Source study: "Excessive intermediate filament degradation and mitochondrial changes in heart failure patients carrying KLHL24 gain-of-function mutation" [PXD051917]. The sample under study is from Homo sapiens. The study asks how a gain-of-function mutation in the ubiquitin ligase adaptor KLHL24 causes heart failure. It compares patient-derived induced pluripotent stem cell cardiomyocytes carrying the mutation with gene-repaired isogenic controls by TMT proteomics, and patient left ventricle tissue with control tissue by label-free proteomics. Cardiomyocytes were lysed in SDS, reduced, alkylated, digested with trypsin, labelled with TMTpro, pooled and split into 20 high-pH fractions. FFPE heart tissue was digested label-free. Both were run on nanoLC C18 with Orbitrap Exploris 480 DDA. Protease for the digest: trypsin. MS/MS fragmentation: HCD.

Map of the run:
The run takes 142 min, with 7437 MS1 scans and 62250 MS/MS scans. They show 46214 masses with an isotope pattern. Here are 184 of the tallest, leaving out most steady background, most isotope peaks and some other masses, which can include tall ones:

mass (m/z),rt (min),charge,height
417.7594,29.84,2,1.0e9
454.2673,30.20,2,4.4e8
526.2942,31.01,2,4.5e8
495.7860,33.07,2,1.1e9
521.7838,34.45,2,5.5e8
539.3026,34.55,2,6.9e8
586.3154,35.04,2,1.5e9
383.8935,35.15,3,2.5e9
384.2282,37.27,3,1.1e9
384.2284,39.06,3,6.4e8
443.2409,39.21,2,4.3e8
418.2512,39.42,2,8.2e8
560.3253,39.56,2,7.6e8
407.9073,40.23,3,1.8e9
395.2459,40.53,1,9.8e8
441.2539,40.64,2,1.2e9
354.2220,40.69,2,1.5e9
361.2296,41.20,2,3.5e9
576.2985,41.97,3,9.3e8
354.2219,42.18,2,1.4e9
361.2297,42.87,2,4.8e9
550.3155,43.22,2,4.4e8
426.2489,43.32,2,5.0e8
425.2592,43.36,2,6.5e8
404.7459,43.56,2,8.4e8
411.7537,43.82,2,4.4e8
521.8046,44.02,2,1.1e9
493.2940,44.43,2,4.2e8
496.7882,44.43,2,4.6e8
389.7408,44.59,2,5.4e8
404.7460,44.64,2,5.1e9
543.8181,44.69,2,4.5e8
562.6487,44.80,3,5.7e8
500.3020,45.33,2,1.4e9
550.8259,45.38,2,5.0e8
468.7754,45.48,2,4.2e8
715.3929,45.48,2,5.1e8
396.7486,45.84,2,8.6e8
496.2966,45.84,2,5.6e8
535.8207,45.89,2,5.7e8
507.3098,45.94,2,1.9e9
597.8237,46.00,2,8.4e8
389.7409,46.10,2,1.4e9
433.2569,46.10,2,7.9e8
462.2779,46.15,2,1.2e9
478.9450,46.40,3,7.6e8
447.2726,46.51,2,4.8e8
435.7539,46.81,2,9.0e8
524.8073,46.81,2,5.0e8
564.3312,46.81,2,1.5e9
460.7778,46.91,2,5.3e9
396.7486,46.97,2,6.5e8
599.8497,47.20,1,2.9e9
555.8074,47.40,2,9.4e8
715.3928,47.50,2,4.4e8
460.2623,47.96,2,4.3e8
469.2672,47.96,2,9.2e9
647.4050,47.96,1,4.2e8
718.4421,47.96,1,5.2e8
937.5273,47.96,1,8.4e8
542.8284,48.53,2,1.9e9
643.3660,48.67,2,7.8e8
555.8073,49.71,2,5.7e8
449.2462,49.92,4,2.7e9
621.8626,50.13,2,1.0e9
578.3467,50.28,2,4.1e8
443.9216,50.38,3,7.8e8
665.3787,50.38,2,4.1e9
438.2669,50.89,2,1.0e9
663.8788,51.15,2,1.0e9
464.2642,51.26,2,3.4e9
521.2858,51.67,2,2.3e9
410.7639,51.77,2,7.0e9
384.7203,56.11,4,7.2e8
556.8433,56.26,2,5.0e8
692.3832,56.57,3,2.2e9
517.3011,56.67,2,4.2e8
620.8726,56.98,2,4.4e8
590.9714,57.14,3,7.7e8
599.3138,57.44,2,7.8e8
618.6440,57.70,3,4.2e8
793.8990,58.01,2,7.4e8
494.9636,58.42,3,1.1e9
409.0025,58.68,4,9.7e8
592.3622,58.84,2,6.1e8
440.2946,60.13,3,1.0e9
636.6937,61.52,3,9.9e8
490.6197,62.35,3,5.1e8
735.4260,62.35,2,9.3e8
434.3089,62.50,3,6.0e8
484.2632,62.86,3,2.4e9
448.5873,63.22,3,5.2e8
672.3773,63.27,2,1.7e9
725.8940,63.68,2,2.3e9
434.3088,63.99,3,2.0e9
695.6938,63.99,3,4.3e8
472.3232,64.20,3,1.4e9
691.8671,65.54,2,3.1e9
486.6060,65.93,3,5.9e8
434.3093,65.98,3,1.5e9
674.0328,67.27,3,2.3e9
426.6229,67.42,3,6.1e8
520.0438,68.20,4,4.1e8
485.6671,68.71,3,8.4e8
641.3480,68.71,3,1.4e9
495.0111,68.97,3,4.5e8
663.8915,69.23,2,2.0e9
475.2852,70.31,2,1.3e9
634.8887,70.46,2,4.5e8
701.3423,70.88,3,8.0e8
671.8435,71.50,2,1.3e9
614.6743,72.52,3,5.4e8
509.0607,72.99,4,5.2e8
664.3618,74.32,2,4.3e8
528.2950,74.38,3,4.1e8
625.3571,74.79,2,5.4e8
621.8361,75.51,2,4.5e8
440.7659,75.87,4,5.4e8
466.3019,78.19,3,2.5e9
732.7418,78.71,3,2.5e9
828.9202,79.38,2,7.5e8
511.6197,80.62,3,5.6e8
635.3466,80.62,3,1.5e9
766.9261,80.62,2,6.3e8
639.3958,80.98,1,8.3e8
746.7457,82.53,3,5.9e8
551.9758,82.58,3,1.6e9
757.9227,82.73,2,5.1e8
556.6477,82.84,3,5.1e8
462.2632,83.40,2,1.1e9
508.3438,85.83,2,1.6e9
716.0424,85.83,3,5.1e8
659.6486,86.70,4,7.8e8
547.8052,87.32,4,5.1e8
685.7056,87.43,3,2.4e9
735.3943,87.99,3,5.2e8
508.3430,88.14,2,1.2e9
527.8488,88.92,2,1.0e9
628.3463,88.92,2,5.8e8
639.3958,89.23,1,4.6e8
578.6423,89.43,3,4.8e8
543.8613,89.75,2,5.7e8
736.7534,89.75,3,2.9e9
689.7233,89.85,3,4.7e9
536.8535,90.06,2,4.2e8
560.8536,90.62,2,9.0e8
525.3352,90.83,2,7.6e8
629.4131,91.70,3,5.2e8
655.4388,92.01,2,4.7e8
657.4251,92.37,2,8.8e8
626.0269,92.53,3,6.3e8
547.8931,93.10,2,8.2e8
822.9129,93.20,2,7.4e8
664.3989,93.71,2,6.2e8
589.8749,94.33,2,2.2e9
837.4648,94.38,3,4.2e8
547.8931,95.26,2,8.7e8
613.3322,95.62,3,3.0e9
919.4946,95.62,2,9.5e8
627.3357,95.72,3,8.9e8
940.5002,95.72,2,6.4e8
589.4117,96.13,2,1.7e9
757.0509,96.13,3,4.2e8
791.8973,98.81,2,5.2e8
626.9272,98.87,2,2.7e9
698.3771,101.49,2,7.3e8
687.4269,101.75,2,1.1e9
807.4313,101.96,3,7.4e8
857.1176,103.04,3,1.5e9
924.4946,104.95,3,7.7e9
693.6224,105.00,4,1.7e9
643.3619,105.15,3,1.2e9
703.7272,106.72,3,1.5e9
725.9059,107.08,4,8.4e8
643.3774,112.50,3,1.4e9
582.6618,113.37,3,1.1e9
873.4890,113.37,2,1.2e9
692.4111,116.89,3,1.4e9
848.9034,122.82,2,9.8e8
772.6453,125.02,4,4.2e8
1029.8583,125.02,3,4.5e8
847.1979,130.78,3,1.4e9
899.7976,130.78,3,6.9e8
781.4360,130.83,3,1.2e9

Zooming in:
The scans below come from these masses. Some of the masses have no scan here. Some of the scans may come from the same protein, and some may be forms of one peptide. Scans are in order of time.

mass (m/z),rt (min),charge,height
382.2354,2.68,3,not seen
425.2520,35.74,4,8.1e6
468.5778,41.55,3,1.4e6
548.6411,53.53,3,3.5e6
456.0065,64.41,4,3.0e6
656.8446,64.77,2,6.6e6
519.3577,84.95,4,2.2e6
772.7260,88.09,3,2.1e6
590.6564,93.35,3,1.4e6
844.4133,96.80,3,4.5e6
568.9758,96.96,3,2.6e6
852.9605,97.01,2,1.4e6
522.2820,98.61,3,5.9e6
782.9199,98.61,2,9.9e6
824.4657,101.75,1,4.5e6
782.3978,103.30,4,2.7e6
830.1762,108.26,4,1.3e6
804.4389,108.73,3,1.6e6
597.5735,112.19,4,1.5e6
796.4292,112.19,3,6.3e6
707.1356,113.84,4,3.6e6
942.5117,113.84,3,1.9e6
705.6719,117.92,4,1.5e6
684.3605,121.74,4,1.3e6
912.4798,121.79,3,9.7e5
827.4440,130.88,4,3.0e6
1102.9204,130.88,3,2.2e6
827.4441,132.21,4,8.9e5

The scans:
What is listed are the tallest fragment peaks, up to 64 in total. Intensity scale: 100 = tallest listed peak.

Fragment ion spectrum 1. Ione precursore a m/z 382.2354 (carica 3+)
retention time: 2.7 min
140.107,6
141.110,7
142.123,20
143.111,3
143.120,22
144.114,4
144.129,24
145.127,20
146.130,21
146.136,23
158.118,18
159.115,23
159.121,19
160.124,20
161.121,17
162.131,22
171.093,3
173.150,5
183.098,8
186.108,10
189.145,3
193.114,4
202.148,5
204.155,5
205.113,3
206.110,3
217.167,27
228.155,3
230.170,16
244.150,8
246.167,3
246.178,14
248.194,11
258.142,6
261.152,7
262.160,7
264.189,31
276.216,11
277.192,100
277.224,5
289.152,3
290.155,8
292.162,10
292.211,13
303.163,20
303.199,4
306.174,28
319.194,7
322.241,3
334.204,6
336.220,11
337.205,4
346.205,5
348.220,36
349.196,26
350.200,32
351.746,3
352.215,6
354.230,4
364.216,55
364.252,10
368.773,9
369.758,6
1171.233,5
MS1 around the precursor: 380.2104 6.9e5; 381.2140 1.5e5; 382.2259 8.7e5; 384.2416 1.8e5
Fragment matches: nothing assigned
Best match: not identified

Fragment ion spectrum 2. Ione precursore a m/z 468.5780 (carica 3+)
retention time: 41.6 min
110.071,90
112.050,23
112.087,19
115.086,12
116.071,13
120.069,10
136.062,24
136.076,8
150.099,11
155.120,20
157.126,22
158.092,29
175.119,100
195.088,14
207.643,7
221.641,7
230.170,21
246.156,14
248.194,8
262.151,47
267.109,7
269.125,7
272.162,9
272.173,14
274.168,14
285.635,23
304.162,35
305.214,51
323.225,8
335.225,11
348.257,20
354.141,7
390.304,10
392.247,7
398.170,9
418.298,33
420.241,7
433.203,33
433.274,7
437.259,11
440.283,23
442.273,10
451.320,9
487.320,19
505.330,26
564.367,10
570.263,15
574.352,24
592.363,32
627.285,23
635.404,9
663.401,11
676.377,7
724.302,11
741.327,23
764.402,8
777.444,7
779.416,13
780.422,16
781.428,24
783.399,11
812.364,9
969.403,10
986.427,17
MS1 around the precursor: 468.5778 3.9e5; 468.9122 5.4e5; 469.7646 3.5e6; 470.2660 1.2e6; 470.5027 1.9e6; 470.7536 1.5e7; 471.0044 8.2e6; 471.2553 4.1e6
Fragment matches:
110.071 → immonium H
112.087 → immonium R-NH3
158.092 → y1-NH3
175.119 → y1
195.088 → int GH
267.109 → int HE
285.635 → y4++
304.162 → y2
305.214 → intact tag
390.304 → a1
398.170 → y7-NH3++
418.298 → b1
433.203 → y3
487.320 → b2-H2O
505.330 → b2
564.367 → a3
570.263 → y4
574.352 → b3-H2O
592.363 → b3
627.285 → y5
635.404 → a4
663.401 → b4
724.302 → y6-NH3
741.327 → y6
777.444 → b5
812.364 → y7
969.403 → y9-NH3
986.427 → y9
Best match: [TMTpro]-LSSANGHEER (near certain, 99%)
Source protein: RNA-binding protein 39 (RBM39, Q14498)

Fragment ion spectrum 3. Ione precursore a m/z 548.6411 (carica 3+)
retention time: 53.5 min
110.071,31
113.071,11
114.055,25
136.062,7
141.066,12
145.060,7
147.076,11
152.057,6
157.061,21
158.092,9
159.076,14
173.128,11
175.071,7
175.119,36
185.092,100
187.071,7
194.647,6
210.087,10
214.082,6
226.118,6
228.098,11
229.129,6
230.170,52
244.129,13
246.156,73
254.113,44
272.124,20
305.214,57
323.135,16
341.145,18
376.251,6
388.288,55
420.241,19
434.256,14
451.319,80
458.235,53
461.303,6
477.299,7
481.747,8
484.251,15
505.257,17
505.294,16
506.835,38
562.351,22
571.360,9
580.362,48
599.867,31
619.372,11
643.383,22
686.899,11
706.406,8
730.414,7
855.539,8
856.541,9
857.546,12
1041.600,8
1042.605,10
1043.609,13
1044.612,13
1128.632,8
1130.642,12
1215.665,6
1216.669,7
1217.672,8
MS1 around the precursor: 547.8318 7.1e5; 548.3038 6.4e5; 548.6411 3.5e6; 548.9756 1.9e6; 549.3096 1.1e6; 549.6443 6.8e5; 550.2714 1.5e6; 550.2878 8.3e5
Fragment matches:
114.055 → b1
185.092 → b2
244.129 → a3
254.113 → b3-H2O
272.124 → b3
305.214 → intact tag
341.145 → b4-H2O
451.319 → y1
506.835 → y3++
562.351 → y2-H2O
571.360 → y4++
580.362 → y2
599.867 → y5++
619.372 → int GEK[TMTpro]
643.383 → y6++
686.899 → y7++
706.406 → int SGEK[TMTpro]
730.414 → y8++
Best match: [Acetyl]-AASSSGEK[TMTpro]EK[TMTpro] (near certain, 99%)
Source protein: Mediator of RNA polymerase II transcription subunit 4 (MED4, Q9NPJ6)

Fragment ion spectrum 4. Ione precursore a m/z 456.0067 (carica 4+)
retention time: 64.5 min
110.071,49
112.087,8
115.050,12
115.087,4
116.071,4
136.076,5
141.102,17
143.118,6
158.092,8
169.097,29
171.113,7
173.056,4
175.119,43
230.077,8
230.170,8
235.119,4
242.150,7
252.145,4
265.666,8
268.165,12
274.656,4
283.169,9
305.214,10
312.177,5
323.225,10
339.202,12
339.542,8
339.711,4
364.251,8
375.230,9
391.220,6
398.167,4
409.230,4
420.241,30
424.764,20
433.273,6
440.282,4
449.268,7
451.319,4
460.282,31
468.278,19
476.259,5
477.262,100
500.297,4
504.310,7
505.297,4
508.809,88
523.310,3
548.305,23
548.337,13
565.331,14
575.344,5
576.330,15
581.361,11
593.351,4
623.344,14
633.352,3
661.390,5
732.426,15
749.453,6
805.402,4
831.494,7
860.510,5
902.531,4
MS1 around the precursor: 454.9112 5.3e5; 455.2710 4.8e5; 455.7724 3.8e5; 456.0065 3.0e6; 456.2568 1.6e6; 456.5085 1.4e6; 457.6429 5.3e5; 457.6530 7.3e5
Fragment matches:
110.071 → immonium H
112.087 → immonium R-NH3
115.050 → int GG
141.102 → int PA-CO
143.118 → int AV-CO
158.092 → y1-NH3
169.097 → int PA
171.113 → int AV
173.056 → int GD
175.119 → y1
230.077 → int GGD
235.119 → int PH
242.150 → int AVA
268.165 → int PAV
274.656 → y4-NH3++
283.169 → y4++
305.214 → intact tag
312.177 → y12++++
339.202 → int PAVA
339.542 → y9+++
339.711 → y5++
375.230 → y6++
391.220 → int PHR
420.241 → b1
424.764 → y7++
449.268 → a2
460.282 → y8++
468.278 → y3
477.262 → b2
500.297 → y9-NH3++
508.809 → y9++
548.305 → y4-NH3
548.337 → a3
565.331 → y4
576.330 → b3
623.344 → y12++
633.352 → b4
661.390 → y5-NH3
732.426 → y6-NH3
749.453 → y6
805.402 → b6
831.494 → y7-NH3
902.531 → y8-NH3
Best match: [TMTpro]-DGVGGDPAVALPHRR (near certain, 99%)
Source protein: Protein ERGIC-53 (LMAN1, P49257)

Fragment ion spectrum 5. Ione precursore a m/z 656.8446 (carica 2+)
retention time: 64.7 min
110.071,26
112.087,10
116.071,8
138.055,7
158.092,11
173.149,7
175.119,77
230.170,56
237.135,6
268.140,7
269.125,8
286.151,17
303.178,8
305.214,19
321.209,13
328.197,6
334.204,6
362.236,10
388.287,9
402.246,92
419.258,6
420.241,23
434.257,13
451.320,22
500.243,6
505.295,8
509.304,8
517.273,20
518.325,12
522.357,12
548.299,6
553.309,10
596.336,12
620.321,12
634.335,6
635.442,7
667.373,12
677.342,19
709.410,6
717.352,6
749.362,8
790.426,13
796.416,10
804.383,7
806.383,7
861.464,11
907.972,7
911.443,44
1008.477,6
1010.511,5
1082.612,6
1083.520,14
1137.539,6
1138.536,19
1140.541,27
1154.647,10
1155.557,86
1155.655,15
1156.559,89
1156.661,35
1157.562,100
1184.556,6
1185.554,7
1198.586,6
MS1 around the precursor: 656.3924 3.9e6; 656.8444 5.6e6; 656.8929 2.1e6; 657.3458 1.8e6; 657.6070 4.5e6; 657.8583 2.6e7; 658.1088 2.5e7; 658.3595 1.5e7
Fragment matches:
112.087 → immonium R-NH3
158.092 → y1-NH3
175.119 → y1
286.151 → y2-NH3
303.178 → y2
305.214 → intact tag
362.236 → b1
402.246 → y3
500.243 → y4-NH3
509.304 → b2
517.273 → y4
596.336 → b3
667.373 → b4
717.352 → y6
796.416 → b5
804.383 → y7
911.443 → b6
1010.511 → b7
Best match: [TMTpro]-GFSAEDVQR (near certain, 99%)
Source protein: tRNA 2'-phosphotransferase 1 (TRPT1, Q86TN4)

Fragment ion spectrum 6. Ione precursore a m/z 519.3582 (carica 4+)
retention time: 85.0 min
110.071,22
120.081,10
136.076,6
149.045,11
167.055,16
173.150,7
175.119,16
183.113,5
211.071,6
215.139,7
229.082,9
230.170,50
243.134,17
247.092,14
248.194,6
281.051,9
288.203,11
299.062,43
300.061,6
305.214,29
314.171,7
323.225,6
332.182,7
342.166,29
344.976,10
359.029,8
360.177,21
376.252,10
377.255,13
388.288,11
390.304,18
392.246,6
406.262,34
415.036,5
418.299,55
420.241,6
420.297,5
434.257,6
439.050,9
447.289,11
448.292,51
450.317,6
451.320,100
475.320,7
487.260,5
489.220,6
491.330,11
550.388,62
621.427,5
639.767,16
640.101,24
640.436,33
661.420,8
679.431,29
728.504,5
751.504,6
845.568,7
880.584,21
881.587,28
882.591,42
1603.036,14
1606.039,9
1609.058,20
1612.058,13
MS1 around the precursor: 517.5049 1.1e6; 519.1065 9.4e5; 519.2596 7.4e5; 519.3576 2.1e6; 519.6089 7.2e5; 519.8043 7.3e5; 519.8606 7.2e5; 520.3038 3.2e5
Fragment matches:
305.214 → intact tag
390.304 → a1
415.036 → y6++++
418.299 → b1
451.320 → y1
Best match: [TMTpro]-IK[TMTpro]EIVK[TMTpro]K[TMTpro] (toss-up, 50%); or [TMTpro]-LK[TMTpro]EIVK[TMTpro]K[TMTpro] (long shot, 30%)
Source protein: Heat shock protein HSP 90-alpha (HSP90AA1, P07900) (or a close relative)

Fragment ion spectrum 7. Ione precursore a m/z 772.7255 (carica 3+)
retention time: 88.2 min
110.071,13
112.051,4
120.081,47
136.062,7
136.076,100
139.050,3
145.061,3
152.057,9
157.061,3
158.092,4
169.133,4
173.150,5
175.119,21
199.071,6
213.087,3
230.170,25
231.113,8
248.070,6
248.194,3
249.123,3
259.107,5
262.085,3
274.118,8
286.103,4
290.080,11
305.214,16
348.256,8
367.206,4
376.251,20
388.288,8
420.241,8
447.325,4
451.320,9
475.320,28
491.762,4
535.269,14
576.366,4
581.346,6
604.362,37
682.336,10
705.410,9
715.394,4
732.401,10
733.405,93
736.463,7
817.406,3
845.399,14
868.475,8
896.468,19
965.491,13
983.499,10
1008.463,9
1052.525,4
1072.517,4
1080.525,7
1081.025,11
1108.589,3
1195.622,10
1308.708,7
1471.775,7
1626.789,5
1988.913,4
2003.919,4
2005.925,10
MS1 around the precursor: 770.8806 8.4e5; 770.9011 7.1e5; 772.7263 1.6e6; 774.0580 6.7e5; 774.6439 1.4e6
Fragment matches:
120.081 → immonium F
136.076 → immonium Y
158.092 → y1-NH3
175.119 → y1
305.214 → intact tag
420.241 → b1
535.269 → b2
682.336 → b3
736.463 → y3
817.406 → a4
845.399 → b4
1008.463 → b5
1108.589 → y6
1195.622 → y7
1308.708 → y8
1471.775 → y9
Best match: [TMTpro]-DDFYYLSQEDK[TMTpro]ER (near certain, 99%)
Source protein: Vezatin (VEZT, Q9HBM0)

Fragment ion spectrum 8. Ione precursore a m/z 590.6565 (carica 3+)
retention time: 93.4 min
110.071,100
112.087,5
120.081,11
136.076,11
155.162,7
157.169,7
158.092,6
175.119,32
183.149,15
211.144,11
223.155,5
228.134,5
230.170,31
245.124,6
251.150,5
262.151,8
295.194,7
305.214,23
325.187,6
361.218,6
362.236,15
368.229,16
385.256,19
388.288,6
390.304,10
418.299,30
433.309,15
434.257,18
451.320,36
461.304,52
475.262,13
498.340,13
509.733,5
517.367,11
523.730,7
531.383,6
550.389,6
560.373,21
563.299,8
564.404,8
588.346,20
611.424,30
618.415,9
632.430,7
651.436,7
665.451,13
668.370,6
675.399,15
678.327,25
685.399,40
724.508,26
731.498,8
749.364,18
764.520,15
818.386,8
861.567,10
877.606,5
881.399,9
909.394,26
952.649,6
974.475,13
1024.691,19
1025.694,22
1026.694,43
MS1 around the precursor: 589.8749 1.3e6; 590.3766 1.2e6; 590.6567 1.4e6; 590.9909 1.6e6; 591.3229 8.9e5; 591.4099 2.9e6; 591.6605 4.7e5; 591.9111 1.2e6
Fragment matches:
110.071 → immonium H
112.087 → immonium R-NH3
158.092 → y1-NH3
175.119 → y1
305.214 → intact tag
368.229 → y3-NH3
385.256 → y3
434.257 → b1
498.340 → y4
523.730 → b6++
563.299 → b2
611.424 → y5
678.327 → b3
724.508 → y6
749.364 → b4
861.567 → y7
881.399 → a5
909.394 → b5
Best match: [TMTpro]-EEDAC[Carbamidomethyl]HLIIPLR (near certain, 99%)
Source protein: TBC1 domain family member 9B (TBC1D9B, Q66K14)

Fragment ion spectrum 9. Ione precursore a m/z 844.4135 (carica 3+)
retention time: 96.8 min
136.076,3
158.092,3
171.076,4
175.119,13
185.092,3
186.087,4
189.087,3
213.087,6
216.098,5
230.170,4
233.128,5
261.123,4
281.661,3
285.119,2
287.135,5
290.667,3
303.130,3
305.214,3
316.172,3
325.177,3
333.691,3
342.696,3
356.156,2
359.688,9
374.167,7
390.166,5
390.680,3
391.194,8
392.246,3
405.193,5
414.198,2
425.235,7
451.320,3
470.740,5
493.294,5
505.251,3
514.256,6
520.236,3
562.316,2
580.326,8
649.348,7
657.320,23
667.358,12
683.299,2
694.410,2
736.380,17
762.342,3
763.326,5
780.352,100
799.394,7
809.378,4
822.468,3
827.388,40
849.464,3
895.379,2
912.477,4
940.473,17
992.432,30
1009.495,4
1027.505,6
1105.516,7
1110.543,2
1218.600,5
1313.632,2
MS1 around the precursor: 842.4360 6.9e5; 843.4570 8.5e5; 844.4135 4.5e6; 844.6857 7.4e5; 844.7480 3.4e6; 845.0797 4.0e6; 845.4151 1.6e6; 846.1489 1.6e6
Fragment matches:
136.076 → immonium Y
158.092 → y1-NH3
171.076 → int TS-H2O
175.119 → y1
185.092 → int PD-CO
186.087 → int NA
189.087 → int TS
213.087 → int PD
216.098 → int TN
233.128 → int PY-CO
261.123 → int PY
285.119 → int STN-H2O
287.135 → y2-NH3
303.130 → int STN
305.214 → intact tag
374.167 → y3-NH3
390.166 → int PYE
390.680 → y6++
391.194 → y3
392.246 → b1
493.294 → b2
520.236 → y4
562.316 → b3-H2O
580.326 → b3
649.348 → b4-H2O
667.358 → b4
683.299 → y5
762.342 → y6-H2O
763.326 → y6-NH3
780.352 → y6
799.394 → a5
809.378 → b5-H2O
827.388 → b5
895.379 → y7
912.477 → a6
940.473 → b6
992.432 → y8
1009.495 → b7-H2O
1027.505 → b7
1105.516 → y9
1110.543 → b8-H2O
1218.600 → y10
1313.632 → b10
Best match: [TMTpro]-STSSC[Carbamidomethyl]ISTNALLPDPYESER (near certain, 99%)
Source protein: Histone-lysine N-methyltransferase SETD7 (SETD7, Q8WTS6)

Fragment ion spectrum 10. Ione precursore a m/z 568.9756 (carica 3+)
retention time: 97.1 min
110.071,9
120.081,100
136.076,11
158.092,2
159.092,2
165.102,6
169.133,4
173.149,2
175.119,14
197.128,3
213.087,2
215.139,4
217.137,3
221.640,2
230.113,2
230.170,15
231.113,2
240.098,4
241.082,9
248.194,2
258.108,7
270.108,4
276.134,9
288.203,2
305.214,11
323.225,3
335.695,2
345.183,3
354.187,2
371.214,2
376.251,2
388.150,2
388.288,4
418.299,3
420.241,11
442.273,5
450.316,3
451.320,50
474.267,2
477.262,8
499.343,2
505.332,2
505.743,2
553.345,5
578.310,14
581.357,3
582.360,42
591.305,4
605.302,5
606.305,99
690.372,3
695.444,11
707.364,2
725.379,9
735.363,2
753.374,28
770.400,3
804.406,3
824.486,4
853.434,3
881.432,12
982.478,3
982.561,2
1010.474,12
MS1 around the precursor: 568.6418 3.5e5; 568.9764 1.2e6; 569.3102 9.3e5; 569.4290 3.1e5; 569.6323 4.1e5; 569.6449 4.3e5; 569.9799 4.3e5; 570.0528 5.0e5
Fragment matches:
120.081 → immonium F
230.113 → int QE-CO
240.098 → int QE-H2O
258.108 → int QE
276.134 → int FQ
305.214 → intact tag
420.241 → b1
451.320 → y1
477.262 → b2
578.310 → a3
582.360 → y2
606.305 → b3
695.444 → y3
725.379 → a4
735.363 → b4-H2O
753.374 → b4
824.486 → y4
853.434 → a5
881.432 → b5
982.478 → a6
1010.474 → b6
Best match: [TMTpro]-DGEFQELMK[TMTpro] (near certain, 99%)
Source protein: Mediator of RNA polymerase II transcription subunit 4 (MED4, Q9NPJ6)

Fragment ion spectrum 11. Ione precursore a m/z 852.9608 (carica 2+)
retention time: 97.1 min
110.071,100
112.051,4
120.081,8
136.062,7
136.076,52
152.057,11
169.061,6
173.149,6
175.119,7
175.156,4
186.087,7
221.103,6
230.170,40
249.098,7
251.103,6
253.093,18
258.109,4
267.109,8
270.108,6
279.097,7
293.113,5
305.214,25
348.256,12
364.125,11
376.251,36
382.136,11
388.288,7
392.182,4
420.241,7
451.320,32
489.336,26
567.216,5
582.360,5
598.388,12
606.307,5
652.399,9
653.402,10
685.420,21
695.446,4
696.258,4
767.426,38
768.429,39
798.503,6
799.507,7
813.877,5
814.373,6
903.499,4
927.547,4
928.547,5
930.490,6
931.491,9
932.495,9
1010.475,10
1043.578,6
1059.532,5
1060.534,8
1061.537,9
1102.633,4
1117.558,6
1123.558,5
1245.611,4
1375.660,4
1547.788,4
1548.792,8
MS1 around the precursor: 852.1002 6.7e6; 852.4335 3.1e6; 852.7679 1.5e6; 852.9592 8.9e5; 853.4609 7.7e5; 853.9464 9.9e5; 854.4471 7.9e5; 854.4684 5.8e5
The same neutral mass as scan 10, in a different charge state and at about the same time. The peaks in common include that scan's b1, b3, b6, y1, y2 and y3.
Fragment matches:
120.081 → immonium F
305.214 → intact tag
420.241 → b1
451.320 → y1
582.360 → y2
606.307 → b3
695.446 → y3
1010.475 → b6
1123.558 → b7
Best match: [TMTpro]-DGEFQELMK[TMTpro] (very likely, 90%)
Source protein: Mediator of RNA polymerase II transcription subunit 4 (MED4, Q9NPJ6)
Further peaks fit a co-eluting peptide: [TMTpro]-ALYDYEGQEHDELSFK[TMTpro], charge 3, m/z 851.43; its peaks: b2 489.336, y2 598.388, b3 652.399, y3 685.420, b4 767.426, y4 798.503, y5 927.547, b5 930.490, b6 1059.532

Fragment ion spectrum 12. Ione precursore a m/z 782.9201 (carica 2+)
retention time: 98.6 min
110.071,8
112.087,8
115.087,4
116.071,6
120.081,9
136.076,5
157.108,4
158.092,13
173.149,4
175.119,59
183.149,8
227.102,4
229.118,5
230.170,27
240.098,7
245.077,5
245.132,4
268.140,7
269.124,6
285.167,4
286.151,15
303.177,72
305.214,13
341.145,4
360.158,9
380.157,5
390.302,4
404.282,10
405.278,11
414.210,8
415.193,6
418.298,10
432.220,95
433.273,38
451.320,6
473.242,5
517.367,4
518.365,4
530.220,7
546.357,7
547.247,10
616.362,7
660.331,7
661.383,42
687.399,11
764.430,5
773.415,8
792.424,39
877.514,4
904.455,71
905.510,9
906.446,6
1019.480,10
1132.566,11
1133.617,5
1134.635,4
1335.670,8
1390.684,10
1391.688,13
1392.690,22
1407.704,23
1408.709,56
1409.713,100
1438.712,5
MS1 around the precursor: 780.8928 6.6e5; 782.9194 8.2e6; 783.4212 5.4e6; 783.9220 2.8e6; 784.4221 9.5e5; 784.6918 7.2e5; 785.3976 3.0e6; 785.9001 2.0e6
Fragment matches:
112.087 → immonium R-NH3
157.108 → y1-H2O
158.092 → y1-NH3
175.119 → y1
229.118 → int LD
245.077 → int DE
245.132 → int MI
285.167 → y2-H2O
286.151 → y2-NH3
303.177 → y2
305.214 → intact tag
360.158 → int LDM
405.278 → a1
414.210 → y3-H2O
415.193 → y3-NH3
432.220 → y3
433.273 → b1
473.242 → int LDMI
518.365 → a2
530.220 → y4-NH3
546.357 → b2
547.247 → y4
660.331 → y5
661.383 → b3
764.430 → a4
773.415 → y6
792.424 → b4
877.514 → a5
904.455 → y7
905.510 → b5
1019.480 → y8
1132.566 → y9
1133.617 → b7
Best match: [TMTpro]-QLDMILDEQR (near certain, 99%)
Source protein: Protein ERGIC-53 (LMAN1, P49257)

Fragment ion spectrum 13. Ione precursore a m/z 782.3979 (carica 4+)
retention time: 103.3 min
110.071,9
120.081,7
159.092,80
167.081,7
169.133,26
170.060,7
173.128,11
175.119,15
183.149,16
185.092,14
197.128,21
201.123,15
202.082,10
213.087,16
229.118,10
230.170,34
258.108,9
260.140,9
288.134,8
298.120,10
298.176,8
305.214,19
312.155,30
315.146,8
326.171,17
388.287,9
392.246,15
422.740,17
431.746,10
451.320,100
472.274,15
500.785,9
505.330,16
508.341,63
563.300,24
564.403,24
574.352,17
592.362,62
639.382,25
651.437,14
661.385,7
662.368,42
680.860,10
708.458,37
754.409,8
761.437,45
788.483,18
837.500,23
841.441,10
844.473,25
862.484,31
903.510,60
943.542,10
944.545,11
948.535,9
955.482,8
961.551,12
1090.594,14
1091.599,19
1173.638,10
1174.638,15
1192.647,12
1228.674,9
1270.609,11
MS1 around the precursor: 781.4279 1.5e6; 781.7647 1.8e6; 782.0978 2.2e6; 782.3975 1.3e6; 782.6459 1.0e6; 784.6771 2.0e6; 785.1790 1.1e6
Fragment matches:
298.176 → int LSP
305.214 → intact tag
312.155 → int PVD
326.171 → int PVE
392.246 → b1
451.320 → y1
505.330 → b2
508.341 → y2
574.352 → b3-H2O
592.362 → b3
639.382 → y3
754.409 → y4
788.483 → b5
841.441 → y5
903.510 → b6
955.482 → y6
1228.674 → b9
1270.609 → y9
Best match: [TMTpro]-SLSPVDPVEPISNSEPSMNSDMGK[TMTpro] picked at isotope +1 (near certain, 98%)
Source protein: Vezatin (VEZT, Q9HBM0)

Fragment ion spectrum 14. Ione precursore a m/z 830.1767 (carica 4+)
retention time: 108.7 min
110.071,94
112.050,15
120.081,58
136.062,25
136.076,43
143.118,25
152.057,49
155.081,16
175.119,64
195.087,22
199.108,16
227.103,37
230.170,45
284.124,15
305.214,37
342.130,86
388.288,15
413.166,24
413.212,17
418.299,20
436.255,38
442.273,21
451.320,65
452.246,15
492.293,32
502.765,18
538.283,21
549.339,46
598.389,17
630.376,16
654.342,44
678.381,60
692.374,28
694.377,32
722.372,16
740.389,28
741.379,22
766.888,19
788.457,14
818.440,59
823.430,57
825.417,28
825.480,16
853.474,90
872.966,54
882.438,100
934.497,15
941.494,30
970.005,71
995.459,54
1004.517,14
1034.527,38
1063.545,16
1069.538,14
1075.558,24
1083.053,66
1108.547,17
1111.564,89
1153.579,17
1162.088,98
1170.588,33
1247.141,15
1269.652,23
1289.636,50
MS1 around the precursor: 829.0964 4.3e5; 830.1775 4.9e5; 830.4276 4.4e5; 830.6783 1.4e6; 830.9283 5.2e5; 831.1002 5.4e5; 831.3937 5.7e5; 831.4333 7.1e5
Fragment matches:
110.071 → immonium H
120.081 → immonium F
155.081 → int GP
175.119 → y1
195.087 → int GH
199.108 → int PE-CO
227.103 → int PE
284.124 → int GPE
305.214 → intact tag
436.255 → b1
492.293 → y4
549.339 → b2
678.381 → b3
692.374 → y6
722.372 → y19+++
741.379 → y20+++
766.888 → y13++
818.440 → b5-CH4SO
823.430 → y14++
825.417 → b4
872.966 → y15++
882.438 → b5
934.497 → y8
941.494 → y16++
970.005 → y17++
1034.527 → y18++
1063.545 → y9
1083.053 → y19++
1111.564 → y20++
1162.088 → y21++
1247.141 → y23++
1289.636 → y11
Best match: [TMTpro]-MLEM[Oxidation]GITGPEGHVLSRPEELEAEAVFR (near certain, 98%)
Source protein: Dihydropyrimidinase-related protein 3 (DPYSL3, Q14195)

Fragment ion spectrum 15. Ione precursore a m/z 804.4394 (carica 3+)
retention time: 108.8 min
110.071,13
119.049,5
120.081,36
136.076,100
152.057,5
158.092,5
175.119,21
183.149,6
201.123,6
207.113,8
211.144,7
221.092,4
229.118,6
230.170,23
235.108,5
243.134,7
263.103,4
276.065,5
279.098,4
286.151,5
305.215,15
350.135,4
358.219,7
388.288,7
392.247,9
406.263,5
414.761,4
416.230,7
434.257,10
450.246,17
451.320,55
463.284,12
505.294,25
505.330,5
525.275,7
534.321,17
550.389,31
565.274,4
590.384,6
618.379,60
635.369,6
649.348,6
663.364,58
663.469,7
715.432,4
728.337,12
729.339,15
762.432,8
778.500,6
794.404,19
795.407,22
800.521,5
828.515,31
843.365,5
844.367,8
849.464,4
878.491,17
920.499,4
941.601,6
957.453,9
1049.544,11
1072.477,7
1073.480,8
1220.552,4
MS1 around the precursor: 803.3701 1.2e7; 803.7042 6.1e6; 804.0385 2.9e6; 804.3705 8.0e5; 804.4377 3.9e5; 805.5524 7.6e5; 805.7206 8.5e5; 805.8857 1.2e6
Fragment matches:
305.215 → intact tag
406.263 → a1
434.257 → b1
451.320 → y1
505.294 → b2
550.389 → y2
590.384 → a3
618.379 → b3
663.469 → y3
715.432 → b4
778.500 → y4
800.521 → a5
828.515 → b5
941.601 → b6
Best match: [TMTpro]-EALPLIEDSSNC[Carbamidomethyl]DIVK[TMTpro] (near certain, 99%)
Source protein: Palmitoyltransferase ZDHHC13 (ZDHHC13, Q8IUH4)

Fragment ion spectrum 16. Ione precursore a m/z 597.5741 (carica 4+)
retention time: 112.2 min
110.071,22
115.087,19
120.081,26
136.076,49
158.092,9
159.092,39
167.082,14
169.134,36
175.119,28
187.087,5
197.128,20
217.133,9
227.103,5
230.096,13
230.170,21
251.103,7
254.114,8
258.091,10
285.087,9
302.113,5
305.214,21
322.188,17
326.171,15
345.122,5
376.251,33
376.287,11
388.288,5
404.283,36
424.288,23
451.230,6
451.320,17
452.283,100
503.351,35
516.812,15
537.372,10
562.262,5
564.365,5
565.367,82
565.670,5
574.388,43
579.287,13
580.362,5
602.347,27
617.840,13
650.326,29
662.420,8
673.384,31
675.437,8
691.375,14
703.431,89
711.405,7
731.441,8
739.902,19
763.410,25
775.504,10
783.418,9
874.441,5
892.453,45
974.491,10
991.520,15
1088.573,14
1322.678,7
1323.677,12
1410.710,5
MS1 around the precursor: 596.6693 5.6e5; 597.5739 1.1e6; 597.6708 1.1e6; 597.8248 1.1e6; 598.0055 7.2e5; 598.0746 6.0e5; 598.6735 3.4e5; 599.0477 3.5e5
Fragment matches:
120.081 → immonium F
136.076 → immonium Y
158.092 → y1-NH3
175.119 → y1
305.214 → intact tag
345.122 → int PC[Carbamidomethyl]S
424.288 → a1
452.283 → b1
516.812 → y5++
537.372 → a2
565.367 → b2
617.840 → y7++
662.420 → b3
691.375 → y8++
739.902 → y9++
783.418 → y10++
Best match: [TMTpro]-FIPC[Carbamidomethyl]SPFSDYVYK[TMTpro]R (near certain, 99%)
Source protein: Dihydropyrimidinase-related protein 3 (DPYSL3, Q14195)

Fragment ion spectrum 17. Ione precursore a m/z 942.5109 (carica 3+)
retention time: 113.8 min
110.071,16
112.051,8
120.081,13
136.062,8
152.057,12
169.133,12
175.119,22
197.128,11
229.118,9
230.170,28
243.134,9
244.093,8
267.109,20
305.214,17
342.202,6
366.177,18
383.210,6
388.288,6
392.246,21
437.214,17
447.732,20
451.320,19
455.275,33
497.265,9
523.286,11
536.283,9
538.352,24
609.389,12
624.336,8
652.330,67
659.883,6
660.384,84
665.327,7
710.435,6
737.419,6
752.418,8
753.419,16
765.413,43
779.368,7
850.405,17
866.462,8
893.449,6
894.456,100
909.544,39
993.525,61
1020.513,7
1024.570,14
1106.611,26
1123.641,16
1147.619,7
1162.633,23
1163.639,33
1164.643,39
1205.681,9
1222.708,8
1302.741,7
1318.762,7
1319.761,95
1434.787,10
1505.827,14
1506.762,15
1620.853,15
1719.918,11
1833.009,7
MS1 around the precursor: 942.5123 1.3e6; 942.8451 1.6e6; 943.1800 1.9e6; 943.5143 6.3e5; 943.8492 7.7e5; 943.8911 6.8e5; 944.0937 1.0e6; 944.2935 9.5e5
Fragment matches:
169.133 → int PV-CO
175.119 → y1
197.128 → int PV
229.118 → int EV
243.134 → int EI
305.214 → intact tag
342.202 → int IEV
392.246 → b1
455.275 → y5++
523.286 → b2
624.336 → a3
652.330 → b3
660.384 → y9++
737.419 → a4
753.419 → y11++
765.413 → b4
866.462 → a5
894.456 → b5
909.544 → y5
993.525 → b6
1024.570 → y6
1106.611 → b7
1123.641 → y7
1205.681 → b8
1222.708 → y8
1302.741 → y9-NH3
1319.761 → y9
1434.787 → y10
1505.827 → y11
1506.762 → b11
1620.853 → y12
1719.918 → y13
1833.009 → y14
Best match: [TMTpro]-SMEIEVLVDADPVVDSSQK[TMTpro]R (near certain, 99%)
Source protein: Cytosolic acyl coenzyme A thioester hydrolase (ACOT7, O00154)

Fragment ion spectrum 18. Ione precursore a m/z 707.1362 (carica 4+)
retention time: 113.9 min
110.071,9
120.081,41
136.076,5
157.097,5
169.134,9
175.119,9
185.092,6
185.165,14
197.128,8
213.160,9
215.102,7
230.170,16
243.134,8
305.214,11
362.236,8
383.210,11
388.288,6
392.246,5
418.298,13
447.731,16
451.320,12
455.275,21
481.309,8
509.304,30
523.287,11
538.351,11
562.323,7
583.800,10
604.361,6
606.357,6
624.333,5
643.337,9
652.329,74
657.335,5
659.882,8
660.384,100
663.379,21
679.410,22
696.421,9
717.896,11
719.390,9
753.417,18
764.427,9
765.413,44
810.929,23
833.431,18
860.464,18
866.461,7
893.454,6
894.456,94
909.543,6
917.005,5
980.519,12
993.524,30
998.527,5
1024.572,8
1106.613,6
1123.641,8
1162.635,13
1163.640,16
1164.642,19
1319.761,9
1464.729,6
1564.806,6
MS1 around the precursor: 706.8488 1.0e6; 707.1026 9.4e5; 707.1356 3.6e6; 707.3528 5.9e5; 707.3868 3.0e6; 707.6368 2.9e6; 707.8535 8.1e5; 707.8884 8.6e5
The same neutral mass as scan 17, in a different charge state and at about the same time. The peaks in common include scan 17's y1, y5, y5++, y6, y7, y9, y9++ and y11++.
Fragment matches:
169.134 → int PV-CO
175.119 → y1
185.165 → int VL-CO
197.128 → int PV
213.160 → int VL
215.102 → int VD
243.134 → int EI
305.214 → intact tag
392.246 → b1
455.275 → y5++
523.287 → b2
562.323 → y7++
624.333 → a3
652.329 → b3
660.384 → y9++
717.896 → y10++
753.417 → y11++
765.413 → b4
810.929 → y12++
860.464 → y13++
866.461 → a5
894.456 → b5
909.543 → y5
917.005 → y14++
993.524 → b6
1024.572 → y6
1106.613 → b7
1123.641 → y7
1319.761 → y9
Best match: [TMTpro]-SMEIEVLVDADPVVDSSQK[TMTpro]R (near certain, 99%)
Source protein: Cytosolic acyl coenzyme A thioester hydrolase (ACOT7, O00154)

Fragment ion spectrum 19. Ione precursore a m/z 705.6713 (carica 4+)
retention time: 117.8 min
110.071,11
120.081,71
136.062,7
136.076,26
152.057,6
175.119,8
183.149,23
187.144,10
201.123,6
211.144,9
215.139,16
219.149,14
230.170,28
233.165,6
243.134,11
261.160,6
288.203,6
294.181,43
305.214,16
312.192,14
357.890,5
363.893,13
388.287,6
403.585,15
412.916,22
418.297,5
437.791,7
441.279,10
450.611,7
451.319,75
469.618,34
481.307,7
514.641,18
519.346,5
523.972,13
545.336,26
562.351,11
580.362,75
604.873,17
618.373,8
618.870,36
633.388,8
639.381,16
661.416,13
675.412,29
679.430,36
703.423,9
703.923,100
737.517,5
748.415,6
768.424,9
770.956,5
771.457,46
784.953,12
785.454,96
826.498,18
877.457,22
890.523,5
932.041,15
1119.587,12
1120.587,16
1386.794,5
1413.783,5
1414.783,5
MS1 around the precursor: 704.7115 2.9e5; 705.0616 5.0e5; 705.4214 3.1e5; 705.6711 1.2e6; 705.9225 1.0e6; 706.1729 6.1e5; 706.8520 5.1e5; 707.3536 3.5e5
Fragment matches:
110.071 → immonium H
120.081 → immonium F
136.076 → immonium Y
183.149 → int PI-CO
187.144 → int IT-CO
211.144 → int PI
215.139 → int IT
233.165 → int FI-CO
261.160 → int FI
294.181 → int PIT-H2O
305.214 → intact tag
312.192 → int PIT
363.893 → b4+++
412.916 → b5+++
437.791 → b2++
450.611 → b6+++
451.319 → y1
469.618 → b7+++
481.307 → b3++
523.972 → b8+++
545.336 → b4++
562.351 → y2-H2O
580.362 → y2
618.870 → b5++
661.416 → y3-H2O
675.412 → b6++
679.430 → y3
703.923 → b7++
737.517 → b1
785.454 → b8++
826.498 → y4
890.523 → b10++
932.041 → b11-H2O++
Best match: [TMTpro]-K[TMTpro]HSQFIGYPITLFVEK[TMTpro] (near certain, 99%)
Source protein: Heat shock protein HSP 90-alpha (HSP90AA1, P07900) (or a close relative)
Further peaks fit a co-eluting peptide: [TMTpro]-TLNDELEIIEGMK[TMTpro], charge 3, m/z 705.06; its peaks: b2 519.346, b3 633.388, y3 639.381, b4 748.415, y4 768.424, b5 877.457, b7 1119.587

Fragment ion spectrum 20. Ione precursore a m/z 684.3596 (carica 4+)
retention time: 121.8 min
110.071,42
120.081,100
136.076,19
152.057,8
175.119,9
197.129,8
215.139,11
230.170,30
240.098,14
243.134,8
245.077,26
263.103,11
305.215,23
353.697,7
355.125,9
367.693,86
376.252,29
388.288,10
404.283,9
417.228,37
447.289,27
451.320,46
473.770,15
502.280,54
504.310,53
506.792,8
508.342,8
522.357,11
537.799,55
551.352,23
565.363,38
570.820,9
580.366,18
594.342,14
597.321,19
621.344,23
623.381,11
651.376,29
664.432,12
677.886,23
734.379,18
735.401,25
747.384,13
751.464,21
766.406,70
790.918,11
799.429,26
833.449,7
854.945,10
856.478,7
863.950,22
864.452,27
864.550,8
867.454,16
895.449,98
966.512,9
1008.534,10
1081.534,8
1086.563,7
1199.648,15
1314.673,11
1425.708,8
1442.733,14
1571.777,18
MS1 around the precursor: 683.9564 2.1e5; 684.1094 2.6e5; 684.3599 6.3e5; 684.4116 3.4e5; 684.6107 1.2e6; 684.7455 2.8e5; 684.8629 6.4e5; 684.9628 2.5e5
Fragment matches:
120.081 → immonium F
197.129 → int LT-H2O
215.139 → int LT
243.134 → int EI
245.077 → int DE
263.103 → int FD
305.215 → intact tag
376.252 → b1
447.289 → b2
451.320 → y1
504.310 → b3
506.792 → y5++
570.820 → y6++
580.366 → y2
621.344 → y7++
623.381 → a4
651.376 → b4
677.886 → y8++
735.401 → y9++
766.406 → b5
790.918 → y10-NH3++
799.429 → y10++
854.945 → y11-H2O++
856.478 → y4
863.950 → y11++
864.452 → y11++ iso1
867.454 → a6
895.449 → b6
1008.534 → b7
Best match: [TMTpro]-AAGFDEIEQDLTQRFEEK[TMTpro] (near certain, 99%)
Source protein: Antiviral innate immune response receptor RIG-I (RIGI, O95786)

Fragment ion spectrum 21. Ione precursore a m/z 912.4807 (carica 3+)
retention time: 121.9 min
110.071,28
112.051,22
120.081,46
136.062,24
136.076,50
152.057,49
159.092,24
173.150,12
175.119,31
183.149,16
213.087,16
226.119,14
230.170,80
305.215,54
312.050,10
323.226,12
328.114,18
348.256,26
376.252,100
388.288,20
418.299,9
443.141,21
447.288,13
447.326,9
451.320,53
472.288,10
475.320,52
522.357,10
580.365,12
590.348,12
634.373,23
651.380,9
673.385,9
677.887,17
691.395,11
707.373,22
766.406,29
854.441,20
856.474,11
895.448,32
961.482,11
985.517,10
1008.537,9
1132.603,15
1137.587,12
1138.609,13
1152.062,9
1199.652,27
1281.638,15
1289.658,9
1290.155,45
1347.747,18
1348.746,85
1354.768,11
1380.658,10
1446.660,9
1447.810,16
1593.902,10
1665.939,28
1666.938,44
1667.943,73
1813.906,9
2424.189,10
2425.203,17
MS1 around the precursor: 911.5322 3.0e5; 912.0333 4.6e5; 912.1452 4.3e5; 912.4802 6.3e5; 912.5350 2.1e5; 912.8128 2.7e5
Fragment matches:
120.081 → immonium F
305.215 → intact tag
348.256 → a1
376.252 → b1
447.288 → b2
451.320 → y1
580.365 → y2
651.380 → b4
677.887 → y8++
691.395 → y3-H2O
766.406 → b5
856.474 → y4
895.448 → b6
1008.537 → b7
1354.768 → y8
1380.658 → b10
Best match: [TMTpro]-AAGFDEIEQDLTQRFEEK[TMTpro] picked at isotope +1 (near certain, 99%)
Source protein: Antiviral innate immune response receptor RIG-I (RIGI, O95786)

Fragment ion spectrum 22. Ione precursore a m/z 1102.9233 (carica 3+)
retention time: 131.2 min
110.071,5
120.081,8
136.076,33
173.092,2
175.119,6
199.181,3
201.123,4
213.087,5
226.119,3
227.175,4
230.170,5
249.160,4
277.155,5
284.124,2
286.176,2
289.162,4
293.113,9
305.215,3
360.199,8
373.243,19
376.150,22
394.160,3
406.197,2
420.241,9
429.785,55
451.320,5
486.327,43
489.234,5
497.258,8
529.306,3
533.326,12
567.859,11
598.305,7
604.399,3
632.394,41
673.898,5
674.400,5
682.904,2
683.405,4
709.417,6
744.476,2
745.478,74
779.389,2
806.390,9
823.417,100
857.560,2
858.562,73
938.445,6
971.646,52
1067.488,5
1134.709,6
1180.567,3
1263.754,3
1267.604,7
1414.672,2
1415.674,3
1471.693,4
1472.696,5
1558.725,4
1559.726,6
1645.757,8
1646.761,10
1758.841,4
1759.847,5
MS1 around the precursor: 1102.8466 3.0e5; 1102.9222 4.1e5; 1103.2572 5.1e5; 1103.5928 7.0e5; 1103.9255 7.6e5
Fragment matches:
110.071 → immonium H
120.081 → immonium F
136.076 → immonium Y
173.092 → int TA
175.119 → y1
199.181 → int IL-CO
201.123 → int LS
213.087 → int DP
226.119 → int PQ
227.175 → int IL
249.160 → int LY-CO
277.155 → int LY
286.176 → int TAL
289.162 → y2
293.113 → int YE
305.215 → intact tag
360.199 → y3
376.150 → int YET-H2O
394.160 → int YET
406.197 → int LYE
420.241 → b1
497.258 → y4
533.326 → b2
598.305 → y5
604.399 → a3
632.394 → b3
745.478 → b4
806.390 → y7-NH3
823.417 → y7
858.562 → b5
938.445 → y8
971.646 → b6
1067.488 → y9
1134.709 → b7
1180.567 → y10
1263.754 → b8
1267.604 → y11
1414.672 → y12
1415.674 → y12 iso1
1471.693 → y13
1472.696 → y13 iso1
1558.725 → y14
1559.726 → y14 iso1
1645.757 → y15
1646.761 → y15 iso1
1758.841 → y16
1759.847 → y16 iso1
Best match: [TMTpro]-DLVILLYETALLSSGFSLEDPQTHANR (near certain, 99%)
Source protein: Heat shock protein HSP 90-alpha (HSP90AA1, P07900)

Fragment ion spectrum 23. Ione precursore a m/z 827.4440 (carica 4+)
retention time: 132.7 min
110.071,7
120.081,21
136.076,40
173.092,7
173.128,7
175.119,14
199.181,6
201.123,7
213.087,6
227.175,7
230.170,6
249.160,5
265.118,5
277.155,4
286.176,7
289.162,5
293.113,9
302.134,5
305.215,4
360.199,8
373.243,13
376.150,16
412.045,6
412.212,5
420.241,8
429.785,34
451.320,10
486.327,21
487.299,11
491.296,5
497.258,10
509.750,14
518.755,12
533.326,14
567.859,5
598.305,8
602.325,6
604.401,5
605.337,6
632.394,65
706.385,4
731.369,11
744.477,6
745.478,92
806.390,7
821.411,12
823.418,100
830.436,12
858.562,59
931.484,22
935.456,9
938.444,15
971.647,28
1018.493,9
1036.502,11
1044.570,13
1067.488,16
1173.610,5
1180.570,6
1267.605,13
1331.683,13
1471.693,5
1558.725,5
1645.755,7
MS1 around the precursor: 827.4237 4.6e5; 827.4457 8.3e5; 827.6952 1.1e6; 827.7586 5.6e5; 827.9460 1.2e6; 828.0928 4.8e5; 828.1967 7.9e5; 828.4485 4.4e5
The same neutral mass as scan 22, in a different charge state, but 2 min later. Recurring here: that scan's y7, y8, y9, y10, y11, y13, y14 and y15.
Fragment matches:
110.071 → immonium H
120.081 → immonium F
136.076 → immonium Y
173.092 → int TA
173.128 → int LS-CO
175.119 → y1
199.181 → int IL-CO
201.123 → int LS
213.087 → int DP
227.175 → int IL
249.160 → int LY-CO
265.118 → int YE-CO
277.155 → int LY
286.176 → int TAL
289.162 → y2
293.113 → int YE
302.134 → int ETA
305.215 → intact tag
360.199 → y3
412.212 → y7++
420.241 → b1
497.258 → y4
533.326 → b2
598.305 → y5
604.401 → a3
632.394 → b3
745.478 → b4
806.390 → y7-NH3
823.418 → y7
858.562 → b5
938.444 → y8
971.647 → b6
1067.488 → y9
1180.570 → y10
1267.605 → y11
1471.693 → y13
1558.725 → y14
1645.755 → y15
Best match: [TMTpro]-DLVILLYETALLSSGFSLEDPQTHANR (near certain, 99%)
Source protein: Heat shock protein HSP 90-alpha (HSP90AA1, P07900)
Further peaks fit a co-eluting peptide: [TMTpro]-WNTDNTLGTEITVEDQLAR, charge 3, m/z 827.42; its peaks: y4 487.299, y5 602.325, b2 605.337, b3 706.385, y6 731.369, b4 821.411, y7 830.436, y8 931.484, b5 935.456, b6 1036.502, y9 1044.570, y10 1173.610, y12 1331.683

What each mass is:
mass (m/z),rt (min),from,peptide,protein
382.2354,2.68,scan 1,unassigned,-
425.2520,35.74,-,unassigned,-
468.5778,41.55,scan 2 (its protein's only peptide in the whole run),[TMTpro]-LSSANGHEER,RBM39 (rests on one peptide)
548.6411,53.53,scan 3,[Acetyl]-AASSSGEK[TMTpro]EK[TMTpro],MED4
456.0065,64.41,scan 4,[TMTpro]-DGVGGDPAVALPHRR,LMAN1
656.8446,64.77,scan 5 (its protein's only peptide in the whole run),[TMTpro]-GFSAEDVQR,TRPT1 (rests on one peptide)
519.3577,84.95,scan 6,[TMTpro]-IK[TMTpro]EIVK[TMTpro]K[TMTpro] (I or L uncertain),HSP90AA1 (or a close relative)
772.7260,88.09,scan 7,[TMTpro]-DDFYYLSQEDK[TMTpro]ER,VEZT
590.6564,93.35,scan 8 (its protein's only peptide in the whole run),[TMTpro]-EEDAC[Carbamidomethyl]HLIIPLR,TBC1D9B (rests on one peptide)
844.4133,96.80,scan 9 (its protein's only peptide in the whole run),[TMTpro]-STSSC[Carbamidomethyl]ISTNALLPDPYESER,SETD7 (rests on one peptide)
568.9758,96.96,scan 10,[TMTpro]-DGEFQELMK[TMTpro],MED4
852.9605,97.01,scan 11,[TMTpro]-DGEFQELMK[TMTpro],MED4
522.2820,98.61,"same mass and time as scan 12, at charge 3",[TMTpro]-QLDMILDEQR,LMAN1
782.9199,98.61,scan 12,[TMTpro]-QLDMILDEQR,LMAN1
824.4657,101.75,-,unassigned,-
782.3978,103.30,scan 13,[TMTpro]-SLSPVDPVEPISNSEPSMNSDMGK[TMTpro] picked at isotope +1,VEZT
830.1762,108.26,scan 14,[TMTpro]-MLEM[Oxidation]GITGPEGHVLSRPEELEAEAVFR,DPYSL3
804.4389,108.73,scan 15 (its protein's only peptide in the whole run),[TMTpro]-EALPLIEDSSNC[Carbamidomethyl]DIVK[TMTpro],ZDHHC13 (rests on one peptide)
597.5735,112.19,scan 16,[TMTpro]-FIPC[Carbamidomethyl]SPFSDYVYK[TMTpro]R,DPYSL3
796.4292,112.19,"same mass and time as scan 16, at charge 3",[TMTpro]-FIPC[Carbamidomethyl]SPFSDYVYK[TMTpro]R,DPYSL3
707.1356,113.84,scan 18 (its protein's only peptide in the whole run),[TMTpro]-SMEIEVLVDADPVVDSSQK[TMTpro]R,ACOT7 (rests on one peptide)
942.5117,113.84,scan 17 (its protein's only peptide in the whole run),[TMTpro]-SMEIEVLVDADPVVDSSQK[TMTpro]R,ACOT7 (rests on one peptide)
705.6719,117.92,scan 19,[TMTpro]-K[TMTpro]HSQFIGYPITLFVEK[TMTpro],HSP90AA1 (or a close relative)
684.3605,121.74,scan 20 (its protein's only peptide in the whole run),[TMTpro]-AAGFDEIEQDLTQRFEEK[TMTpro],RIGI (rests on one peptide)
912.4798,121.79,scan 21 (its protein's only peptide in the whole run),[TMTpro]-AAGFDEIEQDLTQRFEEK[TMTpro] picked at isotope +1,RIGI (rests on one peptide)
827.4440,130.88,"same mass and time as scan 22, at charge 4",[TMTpro]-DLVILLYETALLSSGFSLEDPQTHANR,HSP90AA1
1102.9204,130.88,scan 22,[TMTpro]-DLVILLYETALLSSGFSLEDPQTHANR,HSP90AA1
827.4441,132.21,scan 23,[TMTpro]-DLVILLYETALLSSGFSLEDPQTHANR,HSP90AA1

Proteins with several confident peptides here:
- Scans 3, 10 and 11: 2 peptides of Mediator of RNA polymerase II transcription subunit 4 (MED4, Q9NPJ6). These scans cover residues 2-11 and 73-81 of its 270 residues.
- Scans 4 and 12: 2 peptides of Protein ERGIC-53 (LMAN1, P49257). These scans cover residues 31-45 and 351-360 of its 510 residues.
- Scans 6, 19, 22 and 23: 3 peptides of Heat shock protein HSP 90-alpha (HSP90AA1, P07900). These scans cover residues 203-224 and 661-687 of its 732 residues. 2 of the peptides could also come from a close relative.
- Scans 7 and 13: 2 peptides of Vezatin (VEZT, Q9HBM0). These scans cover residues 559-571 and 615-638 of its 779 residues.
- Scans 14 and 16: 2 peptides of Dihydropyrimidinase-related protein 3 (DPYSL3, Q14195). These scans cover residues 212-238 and 468-481 of its 570 residues.